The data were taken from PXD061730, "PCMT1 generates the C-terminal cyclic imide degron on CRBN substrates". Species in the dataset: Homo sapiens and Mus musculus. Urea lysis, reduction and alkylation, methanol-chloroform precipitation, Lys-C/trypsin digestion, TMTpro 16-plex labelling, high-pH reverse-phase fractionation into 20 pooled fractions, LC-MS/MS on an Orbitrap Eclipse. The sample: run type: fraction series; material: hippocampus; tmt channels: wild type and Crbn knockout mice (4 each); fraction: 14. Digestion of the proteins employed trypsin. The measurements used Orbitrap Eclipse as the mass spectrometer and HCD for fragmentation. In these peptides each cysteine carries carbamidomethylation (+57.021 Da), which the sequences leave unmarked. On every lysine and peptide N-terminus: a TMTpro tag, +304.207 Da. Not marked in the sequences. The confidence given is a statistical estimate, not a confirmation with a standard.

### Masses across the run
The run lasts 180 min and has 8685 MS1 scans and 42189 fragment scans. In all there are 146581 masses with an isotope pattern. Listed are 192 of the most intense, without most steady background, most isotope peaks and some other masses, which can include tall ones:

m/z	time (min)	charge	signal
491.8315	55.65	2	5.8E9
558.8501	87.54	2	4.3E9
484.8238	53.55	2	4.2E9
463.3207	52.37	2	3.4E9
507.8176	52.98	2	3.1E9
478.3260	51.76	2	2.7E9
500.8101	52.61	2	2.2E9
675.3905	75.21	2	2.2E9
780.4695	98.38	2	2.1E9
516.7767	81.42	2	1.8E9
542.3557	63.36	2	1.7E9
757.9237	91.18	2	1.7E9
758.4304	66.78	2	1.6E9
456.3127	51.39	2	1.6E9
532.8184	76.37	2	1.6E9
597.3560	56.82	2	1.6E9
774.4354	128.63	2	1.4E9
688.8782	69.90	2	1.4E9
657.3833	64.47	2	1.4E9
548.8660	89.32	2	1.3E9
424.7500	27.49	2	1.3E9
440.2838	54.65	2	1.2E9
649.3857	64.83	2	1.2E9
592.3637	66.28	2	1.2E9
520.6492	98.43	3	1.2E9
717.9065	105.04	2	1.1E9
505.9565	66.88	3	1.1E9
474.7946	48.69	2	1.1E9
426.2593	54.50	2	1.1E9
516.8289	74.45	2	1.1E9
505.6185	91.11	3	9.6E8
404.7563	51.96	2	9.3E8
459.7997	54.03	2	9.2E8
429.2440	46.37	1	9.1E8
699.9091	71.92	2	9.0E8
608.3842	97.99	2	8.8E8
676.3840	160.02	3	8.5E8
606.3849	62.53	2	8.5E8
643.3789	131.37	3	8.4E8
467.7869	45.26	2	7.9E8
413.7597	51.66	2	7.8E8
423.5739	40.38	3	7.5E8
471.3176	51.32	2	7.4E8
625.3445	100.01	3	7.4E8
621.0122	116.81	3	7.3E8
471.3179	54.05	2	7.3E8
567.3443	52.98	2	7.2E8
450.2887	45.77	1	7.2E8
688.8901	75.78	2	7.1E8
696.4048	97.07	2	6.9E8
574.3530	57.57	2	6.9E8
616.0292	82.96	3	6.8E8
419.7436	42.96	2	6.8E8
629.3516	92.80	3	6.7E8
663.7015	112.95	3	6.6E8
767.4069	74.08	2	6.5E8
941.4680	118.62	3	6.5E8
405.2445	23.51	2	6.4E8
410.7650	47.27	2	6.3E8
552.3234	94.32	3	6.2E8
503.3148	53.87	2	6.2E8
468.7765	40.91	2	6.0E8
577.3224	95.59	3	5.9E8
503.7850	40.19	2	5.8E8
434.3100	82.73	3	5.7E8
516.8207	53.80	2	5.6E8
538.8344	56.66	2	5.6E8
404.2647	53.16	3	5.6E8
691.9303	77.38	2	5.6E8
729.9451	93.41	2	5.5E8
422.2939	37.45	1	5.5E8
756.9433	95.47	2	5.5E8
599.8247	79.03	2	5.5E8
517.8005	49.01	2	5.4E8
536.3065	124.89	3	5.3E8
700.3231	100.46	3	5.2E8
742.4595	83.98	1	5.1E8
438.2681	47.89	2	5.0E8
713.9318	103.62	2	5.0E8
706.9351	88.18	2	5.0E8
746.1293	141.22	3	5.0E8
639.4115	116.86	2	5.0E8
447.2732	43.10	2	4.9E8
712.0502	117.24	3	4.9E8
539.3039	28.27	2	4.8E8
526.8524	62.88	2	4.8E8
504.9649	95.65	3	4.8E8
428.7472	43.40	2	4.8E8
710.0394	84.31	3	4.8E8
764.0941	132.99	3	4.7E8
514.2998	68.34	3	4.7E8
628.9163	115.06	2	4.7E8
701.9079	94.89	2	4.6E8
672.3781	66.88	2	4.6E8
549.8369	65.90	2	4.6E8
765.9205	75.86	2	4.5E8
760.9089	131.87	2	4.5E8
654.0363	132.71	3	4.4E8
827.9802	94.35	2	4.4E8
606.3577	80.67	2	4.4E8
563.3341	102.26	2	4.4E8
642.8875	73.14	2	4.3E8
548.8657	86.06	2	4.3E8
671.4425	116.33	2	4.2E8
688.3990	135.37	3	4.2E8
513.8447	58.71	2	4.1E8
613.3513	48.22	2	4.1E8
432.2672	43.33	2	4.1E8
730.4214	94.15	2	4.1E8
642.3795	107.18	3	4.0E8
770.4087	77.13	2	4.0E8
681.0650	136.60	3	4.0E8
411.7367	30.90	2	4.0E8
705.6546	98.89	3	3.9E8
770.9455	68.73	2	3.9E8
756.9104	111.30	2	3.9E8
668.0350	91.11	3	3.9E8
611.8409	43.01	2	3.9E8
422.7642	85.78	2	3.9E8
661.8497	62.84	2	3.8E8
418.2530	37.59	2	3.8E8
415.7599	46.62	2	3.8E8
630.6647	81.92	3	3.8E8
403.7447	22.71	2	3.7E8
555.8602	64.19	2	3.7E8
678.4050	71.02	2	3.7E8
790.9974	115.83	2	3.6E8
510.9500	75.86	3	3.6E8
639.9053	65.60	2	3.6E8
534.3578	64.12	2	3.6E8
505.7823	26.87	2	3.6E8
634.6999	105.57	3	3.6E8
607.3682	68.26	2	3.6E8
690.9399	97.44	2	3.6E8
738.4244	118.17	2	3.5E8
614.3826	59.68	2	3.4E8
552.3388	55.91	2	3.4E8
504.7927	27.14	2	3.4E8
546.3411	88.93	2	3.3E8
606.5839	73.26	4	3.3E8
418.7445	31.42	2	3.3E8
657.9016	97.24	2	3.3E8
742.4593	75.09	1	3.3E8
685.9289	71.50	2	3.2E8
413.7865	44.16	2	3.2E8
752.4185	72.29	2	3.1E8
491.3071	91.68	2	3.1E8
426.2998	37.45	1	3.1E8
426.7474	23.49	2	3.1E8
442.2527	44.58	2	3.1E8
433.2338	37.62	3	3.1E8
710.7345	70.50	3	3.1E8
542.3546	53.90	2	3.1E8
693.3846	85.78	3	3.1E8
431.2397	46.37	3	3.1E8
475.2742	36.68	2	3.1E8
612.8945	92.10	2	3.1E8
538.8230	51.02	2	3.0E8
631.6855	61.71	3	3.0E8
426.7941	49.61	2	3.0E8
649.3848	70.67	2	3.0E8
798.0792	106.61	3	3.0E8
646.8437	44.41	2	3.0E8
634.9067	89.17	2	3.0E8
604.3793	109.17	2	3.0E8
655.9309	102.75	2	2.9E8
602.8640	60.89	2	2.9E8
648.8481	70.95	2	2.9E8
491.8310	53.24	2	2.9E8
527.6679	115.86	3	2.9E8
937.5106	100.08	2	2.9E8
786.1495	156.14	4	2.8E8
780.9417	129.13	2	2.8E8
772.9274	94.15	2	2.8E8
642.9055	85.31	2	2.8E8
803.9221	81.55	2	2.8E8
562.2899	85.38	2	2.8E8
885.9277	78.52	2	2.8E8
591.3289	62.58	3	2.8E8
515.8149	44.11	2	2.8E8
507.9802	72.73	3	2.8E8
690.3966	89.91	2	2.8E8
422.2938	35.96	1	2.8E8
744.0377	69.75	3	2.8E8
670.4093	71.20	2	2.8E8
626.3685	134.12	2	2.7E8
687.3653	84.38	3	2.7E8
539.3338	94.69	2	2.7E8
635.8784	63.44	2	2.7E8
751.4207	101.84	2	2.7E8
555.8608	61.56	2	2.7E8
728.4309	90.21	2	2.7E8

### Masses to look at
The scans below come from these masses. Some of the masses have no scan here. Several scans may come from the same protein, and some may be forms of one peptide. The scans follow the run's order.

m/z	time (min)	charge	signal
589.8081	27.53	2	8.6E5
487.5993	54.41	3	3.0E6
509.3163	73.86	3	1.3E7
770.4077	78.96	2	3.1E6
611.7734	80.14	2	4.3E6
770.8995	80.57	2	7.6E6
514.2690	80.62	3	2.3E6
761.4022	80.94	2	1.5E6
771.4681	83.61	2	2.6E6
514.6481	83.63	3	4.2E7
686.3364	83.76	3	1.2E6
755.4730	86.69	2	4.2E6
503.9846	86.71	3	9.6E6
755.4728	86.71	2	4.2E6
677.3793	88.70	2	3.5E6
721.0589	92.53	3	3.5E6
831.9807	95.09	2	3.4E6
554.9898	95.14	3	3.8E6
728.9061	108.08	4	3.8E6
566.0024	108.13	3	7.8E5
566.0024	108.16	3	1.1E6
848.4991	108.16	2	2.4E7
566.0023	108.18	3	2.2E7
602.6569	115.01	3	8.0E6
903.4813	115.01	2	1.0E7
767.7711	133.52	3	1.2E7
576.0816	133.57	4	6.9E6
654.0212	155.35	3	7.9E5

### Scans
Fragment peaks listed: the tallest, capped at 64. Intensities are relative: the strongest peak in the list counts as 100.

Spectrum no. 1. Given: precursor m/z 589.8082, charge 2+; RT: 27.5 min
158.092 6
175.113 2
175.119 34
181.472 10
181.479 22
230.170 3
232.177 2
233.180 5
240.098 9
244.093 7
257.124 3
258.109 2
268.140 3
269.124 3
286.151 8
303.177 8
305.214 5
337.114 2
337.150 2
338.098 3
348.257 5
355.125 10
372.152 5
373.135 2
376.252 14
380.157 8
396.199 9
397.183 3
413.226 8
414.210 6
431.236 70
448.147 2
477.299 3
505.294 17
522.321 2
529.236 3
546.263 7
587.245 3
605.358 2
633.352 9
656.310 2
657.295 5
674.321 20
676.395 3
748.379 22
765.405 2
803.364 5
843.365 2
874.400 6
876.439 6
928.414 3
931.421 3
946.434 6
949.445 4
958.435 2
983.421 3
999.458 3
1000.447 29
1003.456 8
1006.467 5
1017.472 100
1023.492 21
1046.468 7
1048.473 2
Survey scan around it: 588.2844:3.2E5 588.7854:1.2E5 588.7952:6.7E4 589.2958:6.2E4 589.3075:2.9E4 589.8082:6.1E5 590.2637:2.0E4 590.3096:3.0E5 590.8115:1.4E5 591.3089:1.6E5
Peak annotations: 175.119: y1, 303.177: y2, 431.236: y3, 546.263: y4, 674.321: y5, 803.364: y6, 376.252: b1, 505.294: b2, 633.352: b3, 748.379: b4, 876.439: b5, 158.092: y1-NH3, 286.151: y2-NH3, 413.226: y3-H2O, 414.210: y3-NH3, 529.236: y4-NH3, 656.310: y5-H2O, 657.295: y5-NH3, 348.257: a1, 477.299: a2, 605.358: a3, 240.098: int EQ-H2O, 244.093: int QD, 257.124: int QQ, 258.109: int EQ, 355.125: int EQD-H2O, 372.152: int QDQ, 373.135: int EQD, 305.214: cleaved tag
Candidates:
  AEQDQQR [0.99]

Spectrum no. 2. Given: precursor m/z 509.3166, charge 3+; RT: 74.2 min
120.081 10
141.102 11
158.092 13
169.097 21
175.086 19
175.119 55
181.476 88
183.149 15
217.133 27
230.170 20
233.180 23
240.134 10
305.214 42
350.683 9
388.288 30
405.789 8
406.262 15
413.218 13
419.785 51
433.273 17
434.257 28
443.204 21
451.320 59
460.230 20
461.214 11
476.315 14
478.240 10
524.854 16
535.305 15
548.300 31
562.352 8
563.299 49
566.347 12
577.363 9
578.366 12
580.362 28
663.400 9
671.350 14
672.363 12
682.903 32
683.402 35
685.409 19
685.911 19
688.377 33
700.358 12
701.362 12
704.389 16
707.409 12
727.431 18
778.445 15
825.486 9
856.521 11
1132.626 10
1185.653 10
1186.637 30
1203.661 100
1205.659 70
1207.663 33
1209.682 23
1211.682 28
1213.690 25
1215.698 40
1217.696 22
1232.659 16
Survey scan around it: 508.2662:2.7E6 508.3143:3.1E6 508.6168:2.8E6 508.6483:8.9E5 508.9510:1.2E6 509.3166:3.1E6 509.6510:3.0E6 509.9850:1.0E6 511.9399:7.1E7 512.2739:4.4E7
Peak annotations: 175.119: y1, 478.240: y3, 688.377: y5, 406.262: b1, 419.785: b2++, 524.854: b4++, 158.092: y1-NH3, 460.230: y3-H2O, 461.214: y3-NH3, 671.350: y5-NH3, 305.214: cleaved tag
Candidates:
  TKPIW[+15.9949]TR [0.50]

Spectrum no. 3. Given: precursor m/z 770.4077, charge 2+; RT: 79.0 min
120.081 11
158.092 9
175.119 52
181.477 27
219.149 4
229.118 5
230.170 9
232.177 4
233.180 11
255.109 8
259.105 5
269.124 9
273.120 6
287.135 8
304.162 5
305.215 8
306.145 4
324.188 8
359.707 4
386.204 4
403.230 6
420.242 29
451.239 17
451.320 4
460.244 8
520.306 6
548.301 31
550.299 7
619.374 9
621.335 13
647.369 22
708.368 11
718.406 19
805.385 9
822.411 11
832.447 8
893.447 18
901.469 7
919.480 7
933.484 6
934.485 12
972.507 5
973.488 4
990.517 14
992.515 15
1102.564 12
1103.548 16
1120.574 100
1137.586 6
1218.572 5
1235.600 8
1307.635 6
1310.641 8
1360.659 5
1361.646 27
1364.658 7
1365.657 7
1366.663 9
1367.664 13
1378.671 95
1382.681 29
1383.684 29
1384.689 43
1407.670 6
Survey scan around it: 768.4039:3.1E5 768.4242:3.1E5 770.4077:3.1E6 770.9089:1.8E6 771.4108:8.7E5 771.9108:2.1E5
Peak annotations: 175.119: y1, 304.162: y2, 403.230: y3, 550.299: y4, 621.335: y5, 708.368: y6, 822.411: y7, 893.447: y8, 992.515: y9, 1120.574: y10, 420.242: b1, 548.301: b2, 647.369: b3, 718.406: b4, 832.447: b5, 919.480: b6, 990.517: b7, 1137.586: b8, 158.092: y1-NH3, 287.135: y2-NH3, 386.204: y3-NH3, 805.385: y7-NH3, 1102.564: y10-H2O, 1103.548: y10-NH3, 901.469: b6-H2O, 972.507: b7-H2O, 973.488: b7-NH3, 520.306: a2, 619.374: a3, 229.118: int VE, 255.109: int ANS-H2O, 273.120: int ANS, 306.145: int SAF, 120.081: immonium F, 305.215: cleaved tag
Candidates:
  DQVANSAFVER [0.99]

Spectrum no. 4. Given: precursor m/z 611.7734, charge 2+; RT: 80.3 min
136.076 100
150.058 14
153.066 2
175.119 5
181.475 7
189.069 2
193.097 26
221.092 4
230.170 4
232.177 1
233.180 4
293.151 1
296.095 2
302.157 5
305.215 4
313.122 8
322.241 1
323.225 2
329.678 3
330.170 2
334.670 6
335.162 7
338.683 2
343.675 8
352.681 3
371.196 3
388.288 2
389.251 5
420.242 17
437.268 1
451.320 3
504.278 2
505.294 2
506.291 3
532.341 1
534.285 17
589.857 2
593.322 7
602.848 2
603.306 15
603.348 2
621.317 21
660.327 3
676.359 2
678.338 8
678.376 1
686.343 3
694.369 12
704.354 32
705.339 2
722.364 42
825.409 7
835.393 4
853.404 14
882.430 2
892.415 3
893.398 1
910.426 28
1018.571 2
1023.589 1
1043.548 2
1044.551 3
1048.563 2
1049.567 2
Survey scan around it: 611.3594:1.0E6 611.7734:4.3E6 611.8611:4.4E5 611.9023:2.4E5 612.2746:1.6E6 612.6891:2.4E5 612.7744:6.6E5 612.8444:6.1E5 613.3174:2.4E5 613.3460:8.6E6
Peak annotations: 150.058: y1, 313.122: y2, 420.242: b1, 534.285: b2, 621.317: b3, 722.364: b4, 853.404: b5, 910.426: b6, 603.306: b3-H2O, 704.354: b4-H2O, 705.339: b4-NH3, 835.393: b5-H2O, 892.415: b6-H2O, 893.398: b6-NH3, 506.291: a2, 593.322: a3, 694.369: a4, 825.409: a5, 882.430: a6, 189.069: int MG, 193.097: int GY-CO, 221.092: int GY, 136.076: immonium Y, 305.215: cleaved tag
Candidates:
  DNSTMGYM [0.99]

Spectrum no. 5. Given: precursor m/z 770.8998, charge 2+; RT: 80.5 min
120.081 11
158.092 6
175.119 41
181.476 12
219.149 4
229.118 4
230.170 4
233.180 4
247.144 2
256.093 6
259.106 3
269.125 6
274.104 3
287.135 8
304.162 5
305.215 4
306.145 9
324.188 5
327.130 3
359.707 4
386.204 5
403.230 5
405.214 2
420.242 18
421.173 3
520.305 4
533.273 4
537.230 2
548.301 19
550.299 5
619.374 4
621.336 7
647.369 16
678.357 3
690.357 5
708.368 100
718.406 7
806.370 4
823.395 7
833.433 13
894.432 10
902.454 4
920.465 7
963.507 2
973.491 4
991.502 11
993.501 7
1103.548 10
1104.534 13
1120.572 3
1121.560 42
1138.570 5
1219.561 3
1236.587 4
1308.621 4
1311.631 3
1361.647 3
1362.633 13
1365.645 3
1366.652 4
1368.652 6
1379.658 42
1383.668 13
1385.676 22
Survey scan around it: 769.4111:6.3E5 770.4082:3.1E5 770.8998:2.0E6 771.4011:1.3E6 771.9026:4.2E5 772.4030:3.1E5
Relative to scan 3, this peptide measures about 0.98 Da heavier. Shared peaks include that scan's b3, b4, y1, y2, y3, y4, y5 and y6. Moved by the same mass: that scan's b5 to 833.433, b6 to 920.465, b7 to 991.502, b8 to 1138.570, y7 to 823.395.
Peak annotations: 175.119: y1, 304.162: y2, 403.230: y3, 550.299: y4, 621.336: y5, 708.368: y6, 823.395: y7, 894.432: y8, 993.501: y9, 1121.560: y10, 420.242: b1, 548.301: b2, 647.369: b3, 718.406: b4, 833.433: b5, 920.465: b6, 991.502: b7, 1138.570: b8, 158.092: y1-NH3, 287.135: y2-NH3, 386.204: y3-NH3, 533.273: y4-NH3, 690.357: y6-H2O, 806.370: y7-NH3, 1103.548: y10-H2O, 1104.534: y10-NH3, 902.454: b6-H2O, 973.491: b7-H2O, 520.305: a2, 619.374: a3, 963.507: a7, 219.149: int FV-CO, 229.118: int VE, 247.144: int FV, 256.093: int AN[+0.9840]S-H2O, 274.104: int AN[+0.9840]S, 306.145: int SAF, 405.214: int SAFV, 421.173: int N[+0.9840]SAF, 120.081: immonium F, 305.215: cleaved tag
Candidates:
  DQVAN[+0.9840]SAFVER [0.99]

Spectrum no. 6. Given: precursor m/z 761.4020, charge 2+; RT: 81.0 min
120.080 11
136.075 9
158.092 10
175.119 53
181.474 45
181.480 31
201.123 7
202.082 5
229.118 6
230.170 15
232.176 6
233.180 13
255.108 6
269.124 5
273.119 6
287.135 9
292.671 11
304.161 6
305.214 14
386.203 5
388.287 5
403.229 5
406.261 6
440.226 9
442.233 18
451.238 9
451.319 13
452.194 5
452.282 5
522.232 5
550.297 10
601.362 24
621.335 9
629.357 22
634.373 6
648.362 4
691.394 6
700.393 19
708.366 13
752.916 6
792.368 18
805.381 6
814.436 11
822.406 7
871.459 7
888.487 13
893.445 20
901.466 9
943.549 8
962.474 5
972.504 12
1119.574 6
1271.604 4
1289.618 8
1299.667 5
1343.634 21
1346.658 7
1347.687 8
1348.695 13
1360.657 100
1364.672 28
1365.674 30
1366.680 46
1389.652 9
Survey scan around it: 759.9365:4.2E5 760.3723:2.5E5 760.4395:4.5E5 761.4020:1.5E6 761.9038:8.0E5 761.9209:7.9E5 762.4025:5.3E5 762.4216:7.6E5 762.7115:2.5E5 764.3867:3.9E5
Against scan 3, this peptide measures about 18.01 Da lighter. Recurring here: that scan's y1, y2, y3, y4, y5, y6, y7 and y8. Moved by the same mass: scan 3's b3 to 629.357, b4 to 700.393, b5 to 814.436, b6 to 901.466, b7 to 972.504.
Peak annotations: 175.119: y1, 304.161: y2, 403.229: y3, 550.297: y4, 621.335: y5, 708.366: y6, 822.406: y7, 893.445: y8, 629.357: b3, 700.393: b4, 814.436: b5, 901.466: b6, 972.504: b7, 1119.574: b8, 1347.687: b10, 158.092: y1-NH3, 287.135: y2-NH3, 386.203: y3-NH3, 805.381: y7-NH3, 601.362: a3, 255.108: int ANS-H2O, 273.119: int ANS, 120.080: immonium F, 305.214: cleaved tag
Candidates:
  D[-18.0106]QVANSAFVER [0.85]

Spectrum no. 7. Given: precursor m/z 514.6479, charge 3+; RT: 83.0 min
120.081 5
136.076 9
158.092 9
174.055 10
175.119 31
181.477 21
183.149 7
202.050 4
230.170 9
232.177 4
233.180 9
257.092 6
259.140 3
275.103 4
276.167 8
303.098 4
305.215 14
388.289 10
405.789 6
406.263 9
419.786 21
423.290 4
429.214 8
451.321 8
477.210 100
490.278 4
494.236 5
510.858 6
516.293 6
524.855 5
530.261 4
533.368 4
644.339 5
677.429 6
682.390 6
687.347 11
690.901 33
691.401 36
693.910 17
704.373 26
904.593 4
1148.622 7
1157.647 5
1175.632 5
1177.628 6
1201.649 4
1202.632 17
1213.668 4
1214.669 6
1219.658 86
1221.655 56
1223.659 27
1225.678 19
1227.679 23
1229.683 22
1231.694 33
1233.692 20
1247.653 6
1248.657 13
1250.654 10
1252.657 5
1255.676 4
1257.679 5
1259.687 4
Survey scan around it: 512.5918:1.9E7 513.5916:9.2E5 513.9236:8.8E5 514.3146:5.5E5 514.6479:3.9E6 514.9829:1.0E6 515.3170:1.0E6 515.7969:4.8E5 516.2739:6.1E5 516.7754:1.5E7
Peak annotations: 175.119: y1, 276.167: y2, 494.236: y3, 704.373: y5, 406.263: b1, 419.786: b2++, 524.855: b4++, 158.092: y1-NH3, 259.140: y2-NH3, 477.210: y3-NH3, 687.347: y5-NH3, 429.214: int PIW[+31.9898], 530.261: int PIW[+31.9898]T, 305.215: cleaved tag
Candidates:
  TKPIW[+31.9898]TR [0.90]

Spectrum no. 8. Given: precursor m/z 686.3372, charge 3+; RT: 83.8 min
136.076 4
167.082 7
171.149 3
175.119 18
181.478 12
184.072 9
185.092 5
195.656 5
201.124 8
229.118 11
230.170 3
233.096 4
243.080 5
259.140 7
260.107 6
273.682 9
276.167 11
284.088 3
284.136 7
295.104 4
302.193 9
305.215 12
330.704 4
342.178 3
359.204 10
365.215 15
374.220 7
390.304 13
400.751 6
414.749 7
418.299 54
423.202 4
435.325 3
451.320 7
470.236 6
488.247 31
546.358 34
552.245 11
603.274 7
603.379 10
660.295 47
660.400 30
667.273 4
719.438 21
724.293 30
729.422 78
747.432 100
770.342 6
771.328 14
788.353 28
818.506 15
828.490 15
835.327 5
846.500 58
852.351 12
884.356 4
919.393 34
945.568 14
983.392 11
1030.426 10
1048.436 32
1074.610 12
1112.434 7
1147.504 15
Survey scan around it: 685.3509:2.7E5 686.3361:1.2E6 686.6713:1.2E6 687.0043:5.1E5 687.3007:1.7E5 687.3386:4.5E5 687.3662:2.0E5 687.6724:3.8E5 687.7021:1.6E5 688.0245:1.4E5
Peak annotations: 175.119: y1, 276.167: y2, 423.202: y3, 552.245: y4, 667.273: y5, 724.293: y6, 852.351: y7, 983.392: y8, 1112.434: y9, 418.299: b1, 546.358: b2, 603.379: b3, 660.400: b4, 747.432: b5, 846.500: b6, 945.568: b7, 1074.610: b8, 259.140: y2-NH3, 359.204: y3-CH4SO, 488.247: y4-CH4SO, 603.274: y5-CH4SO, 660.295: y6-CH4SO, 788.353: y7-CH4SO, 835.327: y7-NH3, 919.393: y8-CH4SO, 1048.436: y9-CH4SO, 1147.504: y10-CH4SO, 729.422: b5-H2O, 828.490: b6-H2O, 390.304: a1, 719.438: a5, 818.506: a6, 201.124: int VE-CO, 229.118: int VE, 260.107: int MQ, 305.215: cleaved tag
Candidates:
  IQGGSVVEMQGDEM[+15.9949]TR [0.99]

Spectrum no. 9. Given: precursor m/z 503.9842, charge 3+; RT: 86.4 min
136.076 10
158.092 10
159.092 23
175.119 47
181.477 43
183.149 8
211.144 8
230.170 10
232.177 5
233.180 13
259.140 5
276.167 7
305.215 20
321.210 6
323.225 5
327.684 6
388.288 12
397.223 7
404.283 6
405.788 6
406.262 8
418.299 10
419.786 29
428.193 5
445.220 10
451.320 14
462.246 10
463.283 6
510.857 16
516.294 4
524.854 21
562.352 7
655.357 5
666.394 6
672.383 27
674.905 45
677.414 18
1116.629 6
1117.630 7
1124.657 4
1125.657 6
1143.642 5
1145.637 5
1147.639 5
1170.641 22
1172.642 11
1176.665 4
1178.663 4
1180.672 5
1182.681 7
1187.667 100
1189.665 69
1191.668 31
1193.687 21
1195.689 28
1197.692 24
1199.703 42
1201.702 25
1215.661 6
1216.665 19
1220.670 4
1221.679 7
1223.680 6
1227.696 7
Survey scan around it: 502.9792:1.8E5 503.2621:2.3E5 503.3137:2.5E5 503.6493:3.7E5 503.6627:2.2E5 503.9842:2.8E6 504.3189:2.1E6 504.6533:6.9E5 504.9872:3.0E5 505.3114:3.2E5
Compared with scan 7, this peptide measures about 31.99 Da lighter. The peaks in common include that scan's b1, b2++, b4++, y1 and y2. Moved by the same mass: that scan's y3 to 462.246, y5 to 672.383.
Peak annotations: 175.119: y1, 276.167: y2, 462.246: y3, 672.383: y5, 406.262: b1, 419.786: b2++, 524.854: b4++, 158.092: y1-NH3, 259.140: y2-NH3, 445.220: y3-NH3, 655.357: y5-NH3, 397.223: int PIW, 159.092: immonium W, 305.215: cleaved tag
Candidates:
  TKPIWTR [0.98]

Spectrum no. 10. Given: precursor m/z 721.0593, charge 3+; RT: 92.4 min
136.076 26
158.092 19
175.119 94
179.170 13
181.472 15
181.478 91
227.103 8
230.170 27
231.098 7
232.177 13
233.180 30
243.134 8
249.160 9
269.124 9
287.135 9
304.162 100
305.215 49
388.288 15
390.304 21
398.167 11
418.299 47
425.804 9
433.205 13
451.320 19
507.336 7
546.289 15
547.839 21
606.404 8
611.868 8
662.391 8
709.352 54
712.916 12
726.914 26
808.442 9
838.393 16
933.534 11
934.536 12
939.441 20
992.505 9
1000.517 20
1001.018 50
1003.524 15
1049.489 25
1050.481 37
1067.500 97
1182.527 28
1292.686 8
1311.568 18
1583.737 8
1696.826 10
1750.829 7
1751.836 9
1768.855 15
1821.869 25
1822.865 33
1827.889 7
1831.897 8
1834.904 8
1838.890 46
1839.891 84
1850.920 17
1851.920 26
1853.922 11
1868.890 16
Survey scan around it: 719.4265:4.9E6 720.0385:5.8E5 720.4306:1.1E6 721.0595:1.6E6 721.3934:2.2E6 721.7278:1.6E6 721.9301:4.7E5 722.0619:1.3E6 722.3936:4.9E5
Peak annotations: 175.119: y1, 304.162: y2, 433.205: y3, 546.289: y4, 709.352: y5, 838.393: y6, 939.441: y7, 1067.500: y8, 1182.527: y9, 1311.568: y10, 418.299: b1, 425.804: b2++, 547.839: b4++, 611.868: b5++, 662.391: b6++, 726.914: b7++, 808.442: b8++, 158.092: y1-NH3, 287.135: y2-NH3, 1049.489: y8-H2O, 1050.481: y8-NH3, 390.304: a1, 231.098: int TE, 243.134: int LE, 136.076: immonium Y, 305.215: cleaved tag
Candidates:
  LKEDQTEYLEER [0.99]

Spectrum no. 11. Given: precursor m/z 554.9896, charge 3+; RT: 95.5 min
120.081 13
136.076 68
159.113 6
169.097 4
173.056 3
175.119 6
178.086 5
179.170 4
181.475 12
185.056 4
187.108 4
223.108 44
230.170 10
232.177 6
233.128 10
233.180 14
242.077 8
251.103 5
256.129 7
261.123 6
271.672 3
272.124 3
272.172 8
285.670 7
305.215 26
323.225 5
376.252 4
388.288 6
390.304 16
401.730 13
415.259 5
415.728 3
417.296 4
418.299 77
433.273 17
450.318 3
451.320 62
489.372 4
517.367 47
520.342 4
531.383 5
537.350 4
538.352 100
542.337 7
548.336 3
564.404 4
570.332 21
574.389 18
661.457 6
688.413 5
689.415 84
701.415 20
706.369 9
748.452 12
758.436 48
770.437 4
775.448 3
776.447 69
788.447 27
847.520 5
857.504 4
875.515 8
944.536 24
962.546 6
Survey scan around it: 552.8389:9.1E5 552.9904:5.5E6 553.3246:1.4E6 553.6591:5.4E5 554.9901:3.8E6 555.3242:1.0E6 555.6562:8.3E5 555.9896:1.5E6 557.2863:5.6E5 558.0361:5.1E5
Peak annotations: 451.320: y1, 538.352: y2, 701.415: y3, 788.447: y4, 418.299: b1, 517.367: b2, 574.389: b3, 689.415: b4, 776.447: b5, 875.515: b6, 962.546: b7, 520.342: y2-H2O, 770.437: y4-H2O, 758.436: b5-H2O, 857.504: b6-H2O, 944.536: b7-H2O, 390.304: a1, 489.372: a2, 748.452: a5, 847.520: a6, 159.113: int SV-CO, 169.097: int SV-H2O, 173.056: int GD, 187.108: int SV, 223.108: int SY-CO, 251.103: int SY, 272.124: int VGD, 136.076: immonium Y, 305.215: cleaved tag
Candidates:
  LVGDSVSYSK [0.99]

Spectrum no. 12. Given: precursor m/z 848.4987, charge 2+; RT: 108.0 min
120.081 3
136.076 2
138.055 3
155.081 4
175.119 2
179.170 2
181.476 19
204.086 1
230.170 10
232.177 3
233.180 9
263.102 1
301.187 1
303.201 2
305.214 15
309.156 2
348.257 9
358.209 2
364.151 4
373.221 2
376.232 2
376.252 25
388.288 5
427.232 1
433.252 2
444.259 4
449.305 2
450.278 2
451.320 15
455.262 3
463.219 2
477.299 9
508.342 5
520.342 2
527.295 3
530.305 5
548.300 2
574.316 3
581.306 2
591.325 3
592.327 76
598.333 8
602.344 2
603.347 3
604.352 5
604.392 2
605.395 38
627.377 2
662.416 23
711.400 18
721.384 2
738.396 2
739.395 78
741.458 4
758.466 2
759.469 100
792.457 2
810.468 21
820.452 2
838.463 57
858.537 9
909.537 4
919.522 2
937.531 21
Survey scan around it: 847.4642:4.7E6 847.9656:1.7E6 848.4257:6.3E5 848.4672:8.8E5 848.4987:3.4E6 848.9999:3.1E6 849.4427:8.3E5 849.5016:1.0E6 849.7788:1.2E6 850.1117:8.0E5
Peak annotations: 451.320: y1, 508.342: y2, 605.395: y3, 662.416: y4, 759.469: y5, 858.537: y6, 376.252: b1, 477.299: b2, 592.327: b3, 739.395: b4, 838.463: b5, 937.531: b6, 574.316: b3-H2O, 721.384: b4-H2O, 820.452: b5-H2O, 919.522: b6-H2O, 348.257: a1, 449.305: a2, 711.400: a4, 810.468: a5, 909.537: a6, 155.081: int PG, 263.102: int DF, 309.156: int PGPG, 364.151: int TDF, 463.219: int TDFV, 120.081: immonium F, 305.214: cleaved tag
Candidates:
  ATDFVVPGPGK [0.99]

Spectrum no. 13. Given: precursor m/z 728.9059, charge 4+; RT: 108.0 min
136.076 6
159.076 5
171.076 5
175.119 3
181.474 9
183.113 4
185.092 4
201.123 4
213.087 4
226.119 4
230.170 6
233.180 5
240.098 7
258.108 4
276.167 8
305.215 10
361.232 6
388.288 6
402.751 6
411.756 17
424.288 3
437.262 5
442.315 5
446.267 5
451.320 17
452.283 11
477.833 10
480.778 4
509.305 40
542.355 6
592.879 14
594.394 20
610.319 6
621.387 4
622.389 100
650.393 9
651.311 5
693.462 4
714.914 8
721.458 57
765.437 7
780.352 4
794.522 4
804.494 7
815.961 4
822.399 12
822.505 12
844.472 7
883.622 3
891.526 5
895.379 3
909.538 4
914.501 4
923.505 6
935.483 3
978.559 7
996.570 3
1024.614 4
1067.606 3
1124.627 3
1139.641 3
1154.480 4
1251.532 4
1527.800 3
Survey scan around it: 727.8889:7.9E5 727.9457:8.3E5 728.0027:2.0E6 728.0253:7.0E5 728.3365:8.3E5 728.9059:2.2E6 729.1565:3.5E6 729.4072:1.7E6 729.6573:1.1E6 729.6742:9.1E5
Peak annotations: 451.320: y1, 883.622: y2, 442.315: y2++, 477.833: y3++, 542.355: y4++, 592.879: y5++, 650.393: y6++, 714.914: y7++, 765.437: y8++, 815.961: y9++, 844.472: y10++, 923.505: y12++, 452.283: b1, 509.305: b2, 622.389: b3, 721.458: b4, 822.505: b5, 909.538: b6, 996.570: b7, 1067.606: b8, 1124.627: b9, 914.501: y12-H2O++, 804.494: b5-H2O, 891.526: b6-H2O, 978.559: b7-H2O, 424.288: a1, 594.394: a3, 693.462: a4, 159.076: int SA, 183.113: int VT-H2O, 201.123: int VT, 305.215: cleaved tag
Candidates:
  FGIVTSSAGTGTTEDTEAKK [0.99]

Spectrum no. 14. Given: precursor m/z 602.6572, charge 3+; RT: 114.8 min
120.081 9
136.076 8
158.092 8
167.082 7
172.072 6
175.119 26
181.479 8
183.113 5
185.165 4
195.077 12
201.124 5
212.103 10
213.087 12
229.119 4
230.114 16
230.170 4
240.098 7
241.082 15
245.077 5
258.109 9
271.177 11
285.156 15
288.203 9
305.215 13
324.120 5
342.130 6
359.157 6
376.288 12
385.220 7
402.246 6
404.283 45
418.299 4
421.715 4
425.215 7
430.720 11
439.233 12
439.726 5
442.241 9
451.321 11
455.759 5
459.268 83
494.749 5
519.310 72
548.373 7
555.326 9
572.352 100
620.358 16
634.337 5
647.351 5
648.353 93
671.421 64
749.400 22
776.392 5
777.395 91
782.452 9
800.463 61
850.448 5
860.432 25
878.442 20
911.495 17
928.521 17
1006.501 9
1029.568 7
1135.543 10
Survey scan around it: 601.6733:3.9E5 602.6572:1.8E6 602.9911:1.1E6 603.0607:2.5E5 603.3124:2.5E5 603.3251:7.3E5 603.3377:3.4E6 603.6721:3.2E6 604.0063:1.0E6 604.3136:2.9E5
Peak annotations: 175.119: y1, 288.203: y2, 402.246: y3, 459.268: y4, 572.352: y5, 671.421: y6, 800.463: y7, 928.521: y8, 1029.568: y9, 404.283: b1, 519.310: b2, 648.353: b3, 777.395: b4, 878.442: b5, 1006.501: b6, 1135.543: b7, 158.092: y1-NH3, 271.177: y2-NH3, 385.220: y3-NH3, 442.241: y4-NH3, 555.326: y5-NH3, 782.452: y7-H2O, 911.495: y8-NH3, 455.759: y8-H2O++, 860.432: b5-H2O, 376.288: a1, 620.358: a3, 749.400: a4, 850.448: a5, 172.072: int GN, 201.124: int EV-CO, 212.103: int TQ-H2O, 229.119: int EV, 230.114: int TQ, 240.098: int QE-H2O, 245.077: int DE, 258.109: int QE, 285.156: int LGN, 359.157: int ETQ, 305.215: cleaved tag
Candidates:
  VDEETQEVLGNLR [0.99]

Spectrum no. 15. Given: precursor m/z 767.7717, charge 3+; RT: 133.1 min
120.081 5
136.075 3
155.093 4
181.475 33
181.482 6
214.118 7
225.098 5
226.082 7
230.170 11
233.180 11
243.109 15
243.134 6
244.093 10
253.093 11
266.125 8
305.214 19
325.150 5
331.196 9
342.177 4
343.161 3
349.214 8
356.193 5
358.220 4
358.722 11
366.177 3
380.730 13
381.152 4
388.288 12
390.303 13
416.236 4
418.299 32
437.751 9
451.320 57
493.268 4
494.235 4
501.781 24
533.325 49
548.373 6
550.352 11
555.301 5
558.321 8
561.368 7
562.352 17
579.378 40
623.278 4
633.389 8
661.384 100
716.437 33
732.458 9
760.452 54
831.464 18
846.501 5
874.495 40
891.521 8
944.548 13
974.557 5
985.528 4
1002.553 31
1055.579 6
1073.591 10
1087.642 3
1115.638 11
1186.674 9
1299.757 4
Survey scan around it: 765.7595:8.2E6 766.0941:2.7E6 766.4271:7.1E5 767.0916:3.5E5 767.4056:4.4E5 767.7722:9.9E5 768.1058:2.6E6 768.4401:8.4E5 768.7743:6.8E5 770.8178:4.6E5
Peak annotations: 451.320: y1, 579.378: y2, 716.437: y3, 358.722: y3++, 831.464: y4, 416.236: y4++, 944.548: y5, 1073.591: y6, 1186.674: y7, 1299.757: y8, 418.299: b1, 533.325: b2, 661.384: b3, 760.452: b4, 874.495: b5, 1002.553: b6, 1115.638: b7, 561.368: y2-H2O, 562.352: y2-NH3, 1055.579: y6-H2O, 985.528: b6-NH3, 390.303: a1, 633.389: a3, 732.458: a4, 846.501: a5, 974.557: a6, 1087.642: a7, 214.118: int VN, 225.098: int DH-CO, 243.109: int NQ, 243.134: int LE, 244.093: int DQ, 253.093: int DH, 266.125: int HQ, 342.177: int QVN, 343.161: int DQV, 356.193: int NQL, 366.177: int LDH, 381.152: int DHQ, 494.235: int LDHQ, 305.214: cleaved tag
Candidates:
  IDQVNQLLELDHQK [0.99]

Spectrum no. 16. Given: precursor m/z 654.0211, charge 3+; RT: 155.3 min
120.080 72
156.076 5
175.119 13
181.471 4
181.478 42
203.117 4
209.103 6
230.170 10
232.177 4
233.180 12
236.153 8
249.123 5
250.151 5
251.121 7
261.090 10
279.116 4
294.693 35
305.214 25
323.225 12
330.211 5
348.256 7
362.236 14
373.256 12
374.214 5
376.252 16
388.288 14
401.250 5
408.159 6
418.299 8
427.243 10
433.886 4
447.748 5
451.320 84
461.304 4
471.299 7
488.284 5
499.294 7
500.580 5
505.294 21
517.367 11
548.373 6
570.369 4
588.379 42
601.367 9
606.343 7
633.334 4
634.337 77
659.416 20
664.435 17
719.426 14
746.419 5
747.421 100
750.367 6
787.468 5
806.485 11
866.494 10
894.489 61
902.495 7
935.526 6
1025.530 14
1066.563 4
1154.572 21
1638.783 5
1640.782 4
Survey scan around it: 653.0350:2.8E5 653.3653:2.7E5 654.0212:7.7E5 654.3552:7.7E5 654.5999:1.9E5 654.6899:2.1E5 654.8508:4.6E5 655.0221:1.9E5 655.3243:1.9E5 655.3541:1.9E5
Peak annotations: 451.320: y1, 588.379: y2, 294.693: y2++, 659.416: y3, 330.211: y3++, 806.485: y4, 935.526: y5, 1066.563: y6, 376.252: b1, 505.294: b2, 634.337: b3, 747.421: b4, 894.489: b5, 1025.530: b6, 1154.572: b7, 570.369: y2-H2O, 348.256: a1, 606.343: a3, 719.426: a4, 866.494: a5, 209.103: int AH, 251.121: int FM-CO, 261.090: int ME, 279.116: int FM, 408.159: int FME, 120.080: immonium F, 305.214: cleaved tag
Candidates:
  AEELFMEFAHK [0.99]

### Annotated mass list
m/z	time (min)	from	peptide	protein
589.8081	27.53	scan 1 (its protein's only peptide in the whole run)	AEQDQQR	Kifc1 (rests on one peptide)
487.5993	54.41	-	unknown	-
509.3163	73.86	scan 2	TKPIW[+15.9949]TR (uncertain)	Hsp90aa1 (or a close relative), if the peptide is right
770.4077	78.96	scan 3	DQVANSAFVER	Hsp90aa1
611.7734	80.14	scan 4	DNSTMGYM	Hsp90aa1 (or a close relative)
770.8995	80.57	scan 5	DQVAN[+0.9840]SAFVER	Hsp90aa1
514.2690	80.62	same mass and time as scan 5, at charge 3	DQVAN[+0.9840]SAFVER	Hsp90aa1
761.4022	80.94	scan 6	D[-18.0106]QVANSAFVER	Hsp90aa1
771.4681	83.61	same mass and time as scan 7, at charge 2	TKPIW[+31.9898]TR	Hsp90aa1 (or a close relative)
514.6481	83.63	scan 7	TKPIW[+31.9898]TR	Hsp90aa1 (or a close relative)
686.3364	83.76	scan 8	IQGGSVVEMQGDEM[+15.9949]TR	Idh1
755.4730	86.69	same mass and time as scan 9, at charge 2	TKPIWTR	Hsp90aa1 (or a close relative)
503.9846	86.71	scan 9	TKPIWTR	Hsp90aa1 (or a close relative)
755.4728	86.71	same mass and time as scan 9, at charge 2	TKPIWTR	Hsp90aa1 (or a close relative)
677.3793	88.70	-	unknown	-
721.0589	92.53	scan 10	LKEDQTEYLEER	Hsp90aa1 (or a close relative)
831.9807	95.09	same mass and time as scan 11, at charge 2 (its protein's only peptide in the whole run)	LVGDSVSYSK	Slc20a2 (rests on one peptide)
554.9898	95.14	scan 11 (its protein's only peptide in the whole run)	LVGDSVSYSK	Slc20a2 (rests on one peptide)
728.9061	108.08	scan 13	FGIVTSSAGTGTTEDTEAKK	Sarnp
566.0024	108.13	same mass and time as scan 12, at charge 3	ATDFVVPGPGK	Idh1
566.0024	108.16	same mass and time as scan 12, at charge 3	ATDFVVPGPGK	Idh1
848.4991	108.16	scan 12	ATDFVVPGPGK	Idh1
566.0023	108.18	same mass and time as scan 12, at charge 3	ATDFVVPGPGK	Idh1
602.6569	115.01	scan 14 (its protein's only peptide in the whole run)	VDEETQEVLGNLR	Sdf4 (rests on one peptide)
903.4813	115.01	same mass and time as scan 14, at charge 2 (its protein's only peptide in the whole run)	VDEETQEVLGNLR	Sdf4 (rests on one peptide)
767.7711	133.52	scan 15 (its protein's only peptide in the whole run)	IDQVNQLLELDHQK	Cops2 (rests on one peptide)
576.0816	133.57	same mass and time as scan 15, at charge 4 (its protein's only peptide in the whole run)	IDQVNQLLELDHQK	Cops2 (rests on one peptide)
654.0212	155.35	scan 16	AEELFMEFAHK	Spta1

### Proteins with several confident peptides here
- Scans 3, 4, 5, 6, 7, 9 and 10: 4 peptides of Heat shock protein HSP 90-alpha (Hsp90aa1, P07901). These scans cover residues 190-201, 294-300, 501-511 and 622-629 of its 733 residues. 3 of the peptides could also come from a close relative. Scan 2 may belong here too.
- Scans 8 and 12: 2 peptides of Isocitrate dehydrogenase [NADP] cytoplasmic (Idh1, O88844). These scans cover residues 5-20 and 141-151 of its 414 residues.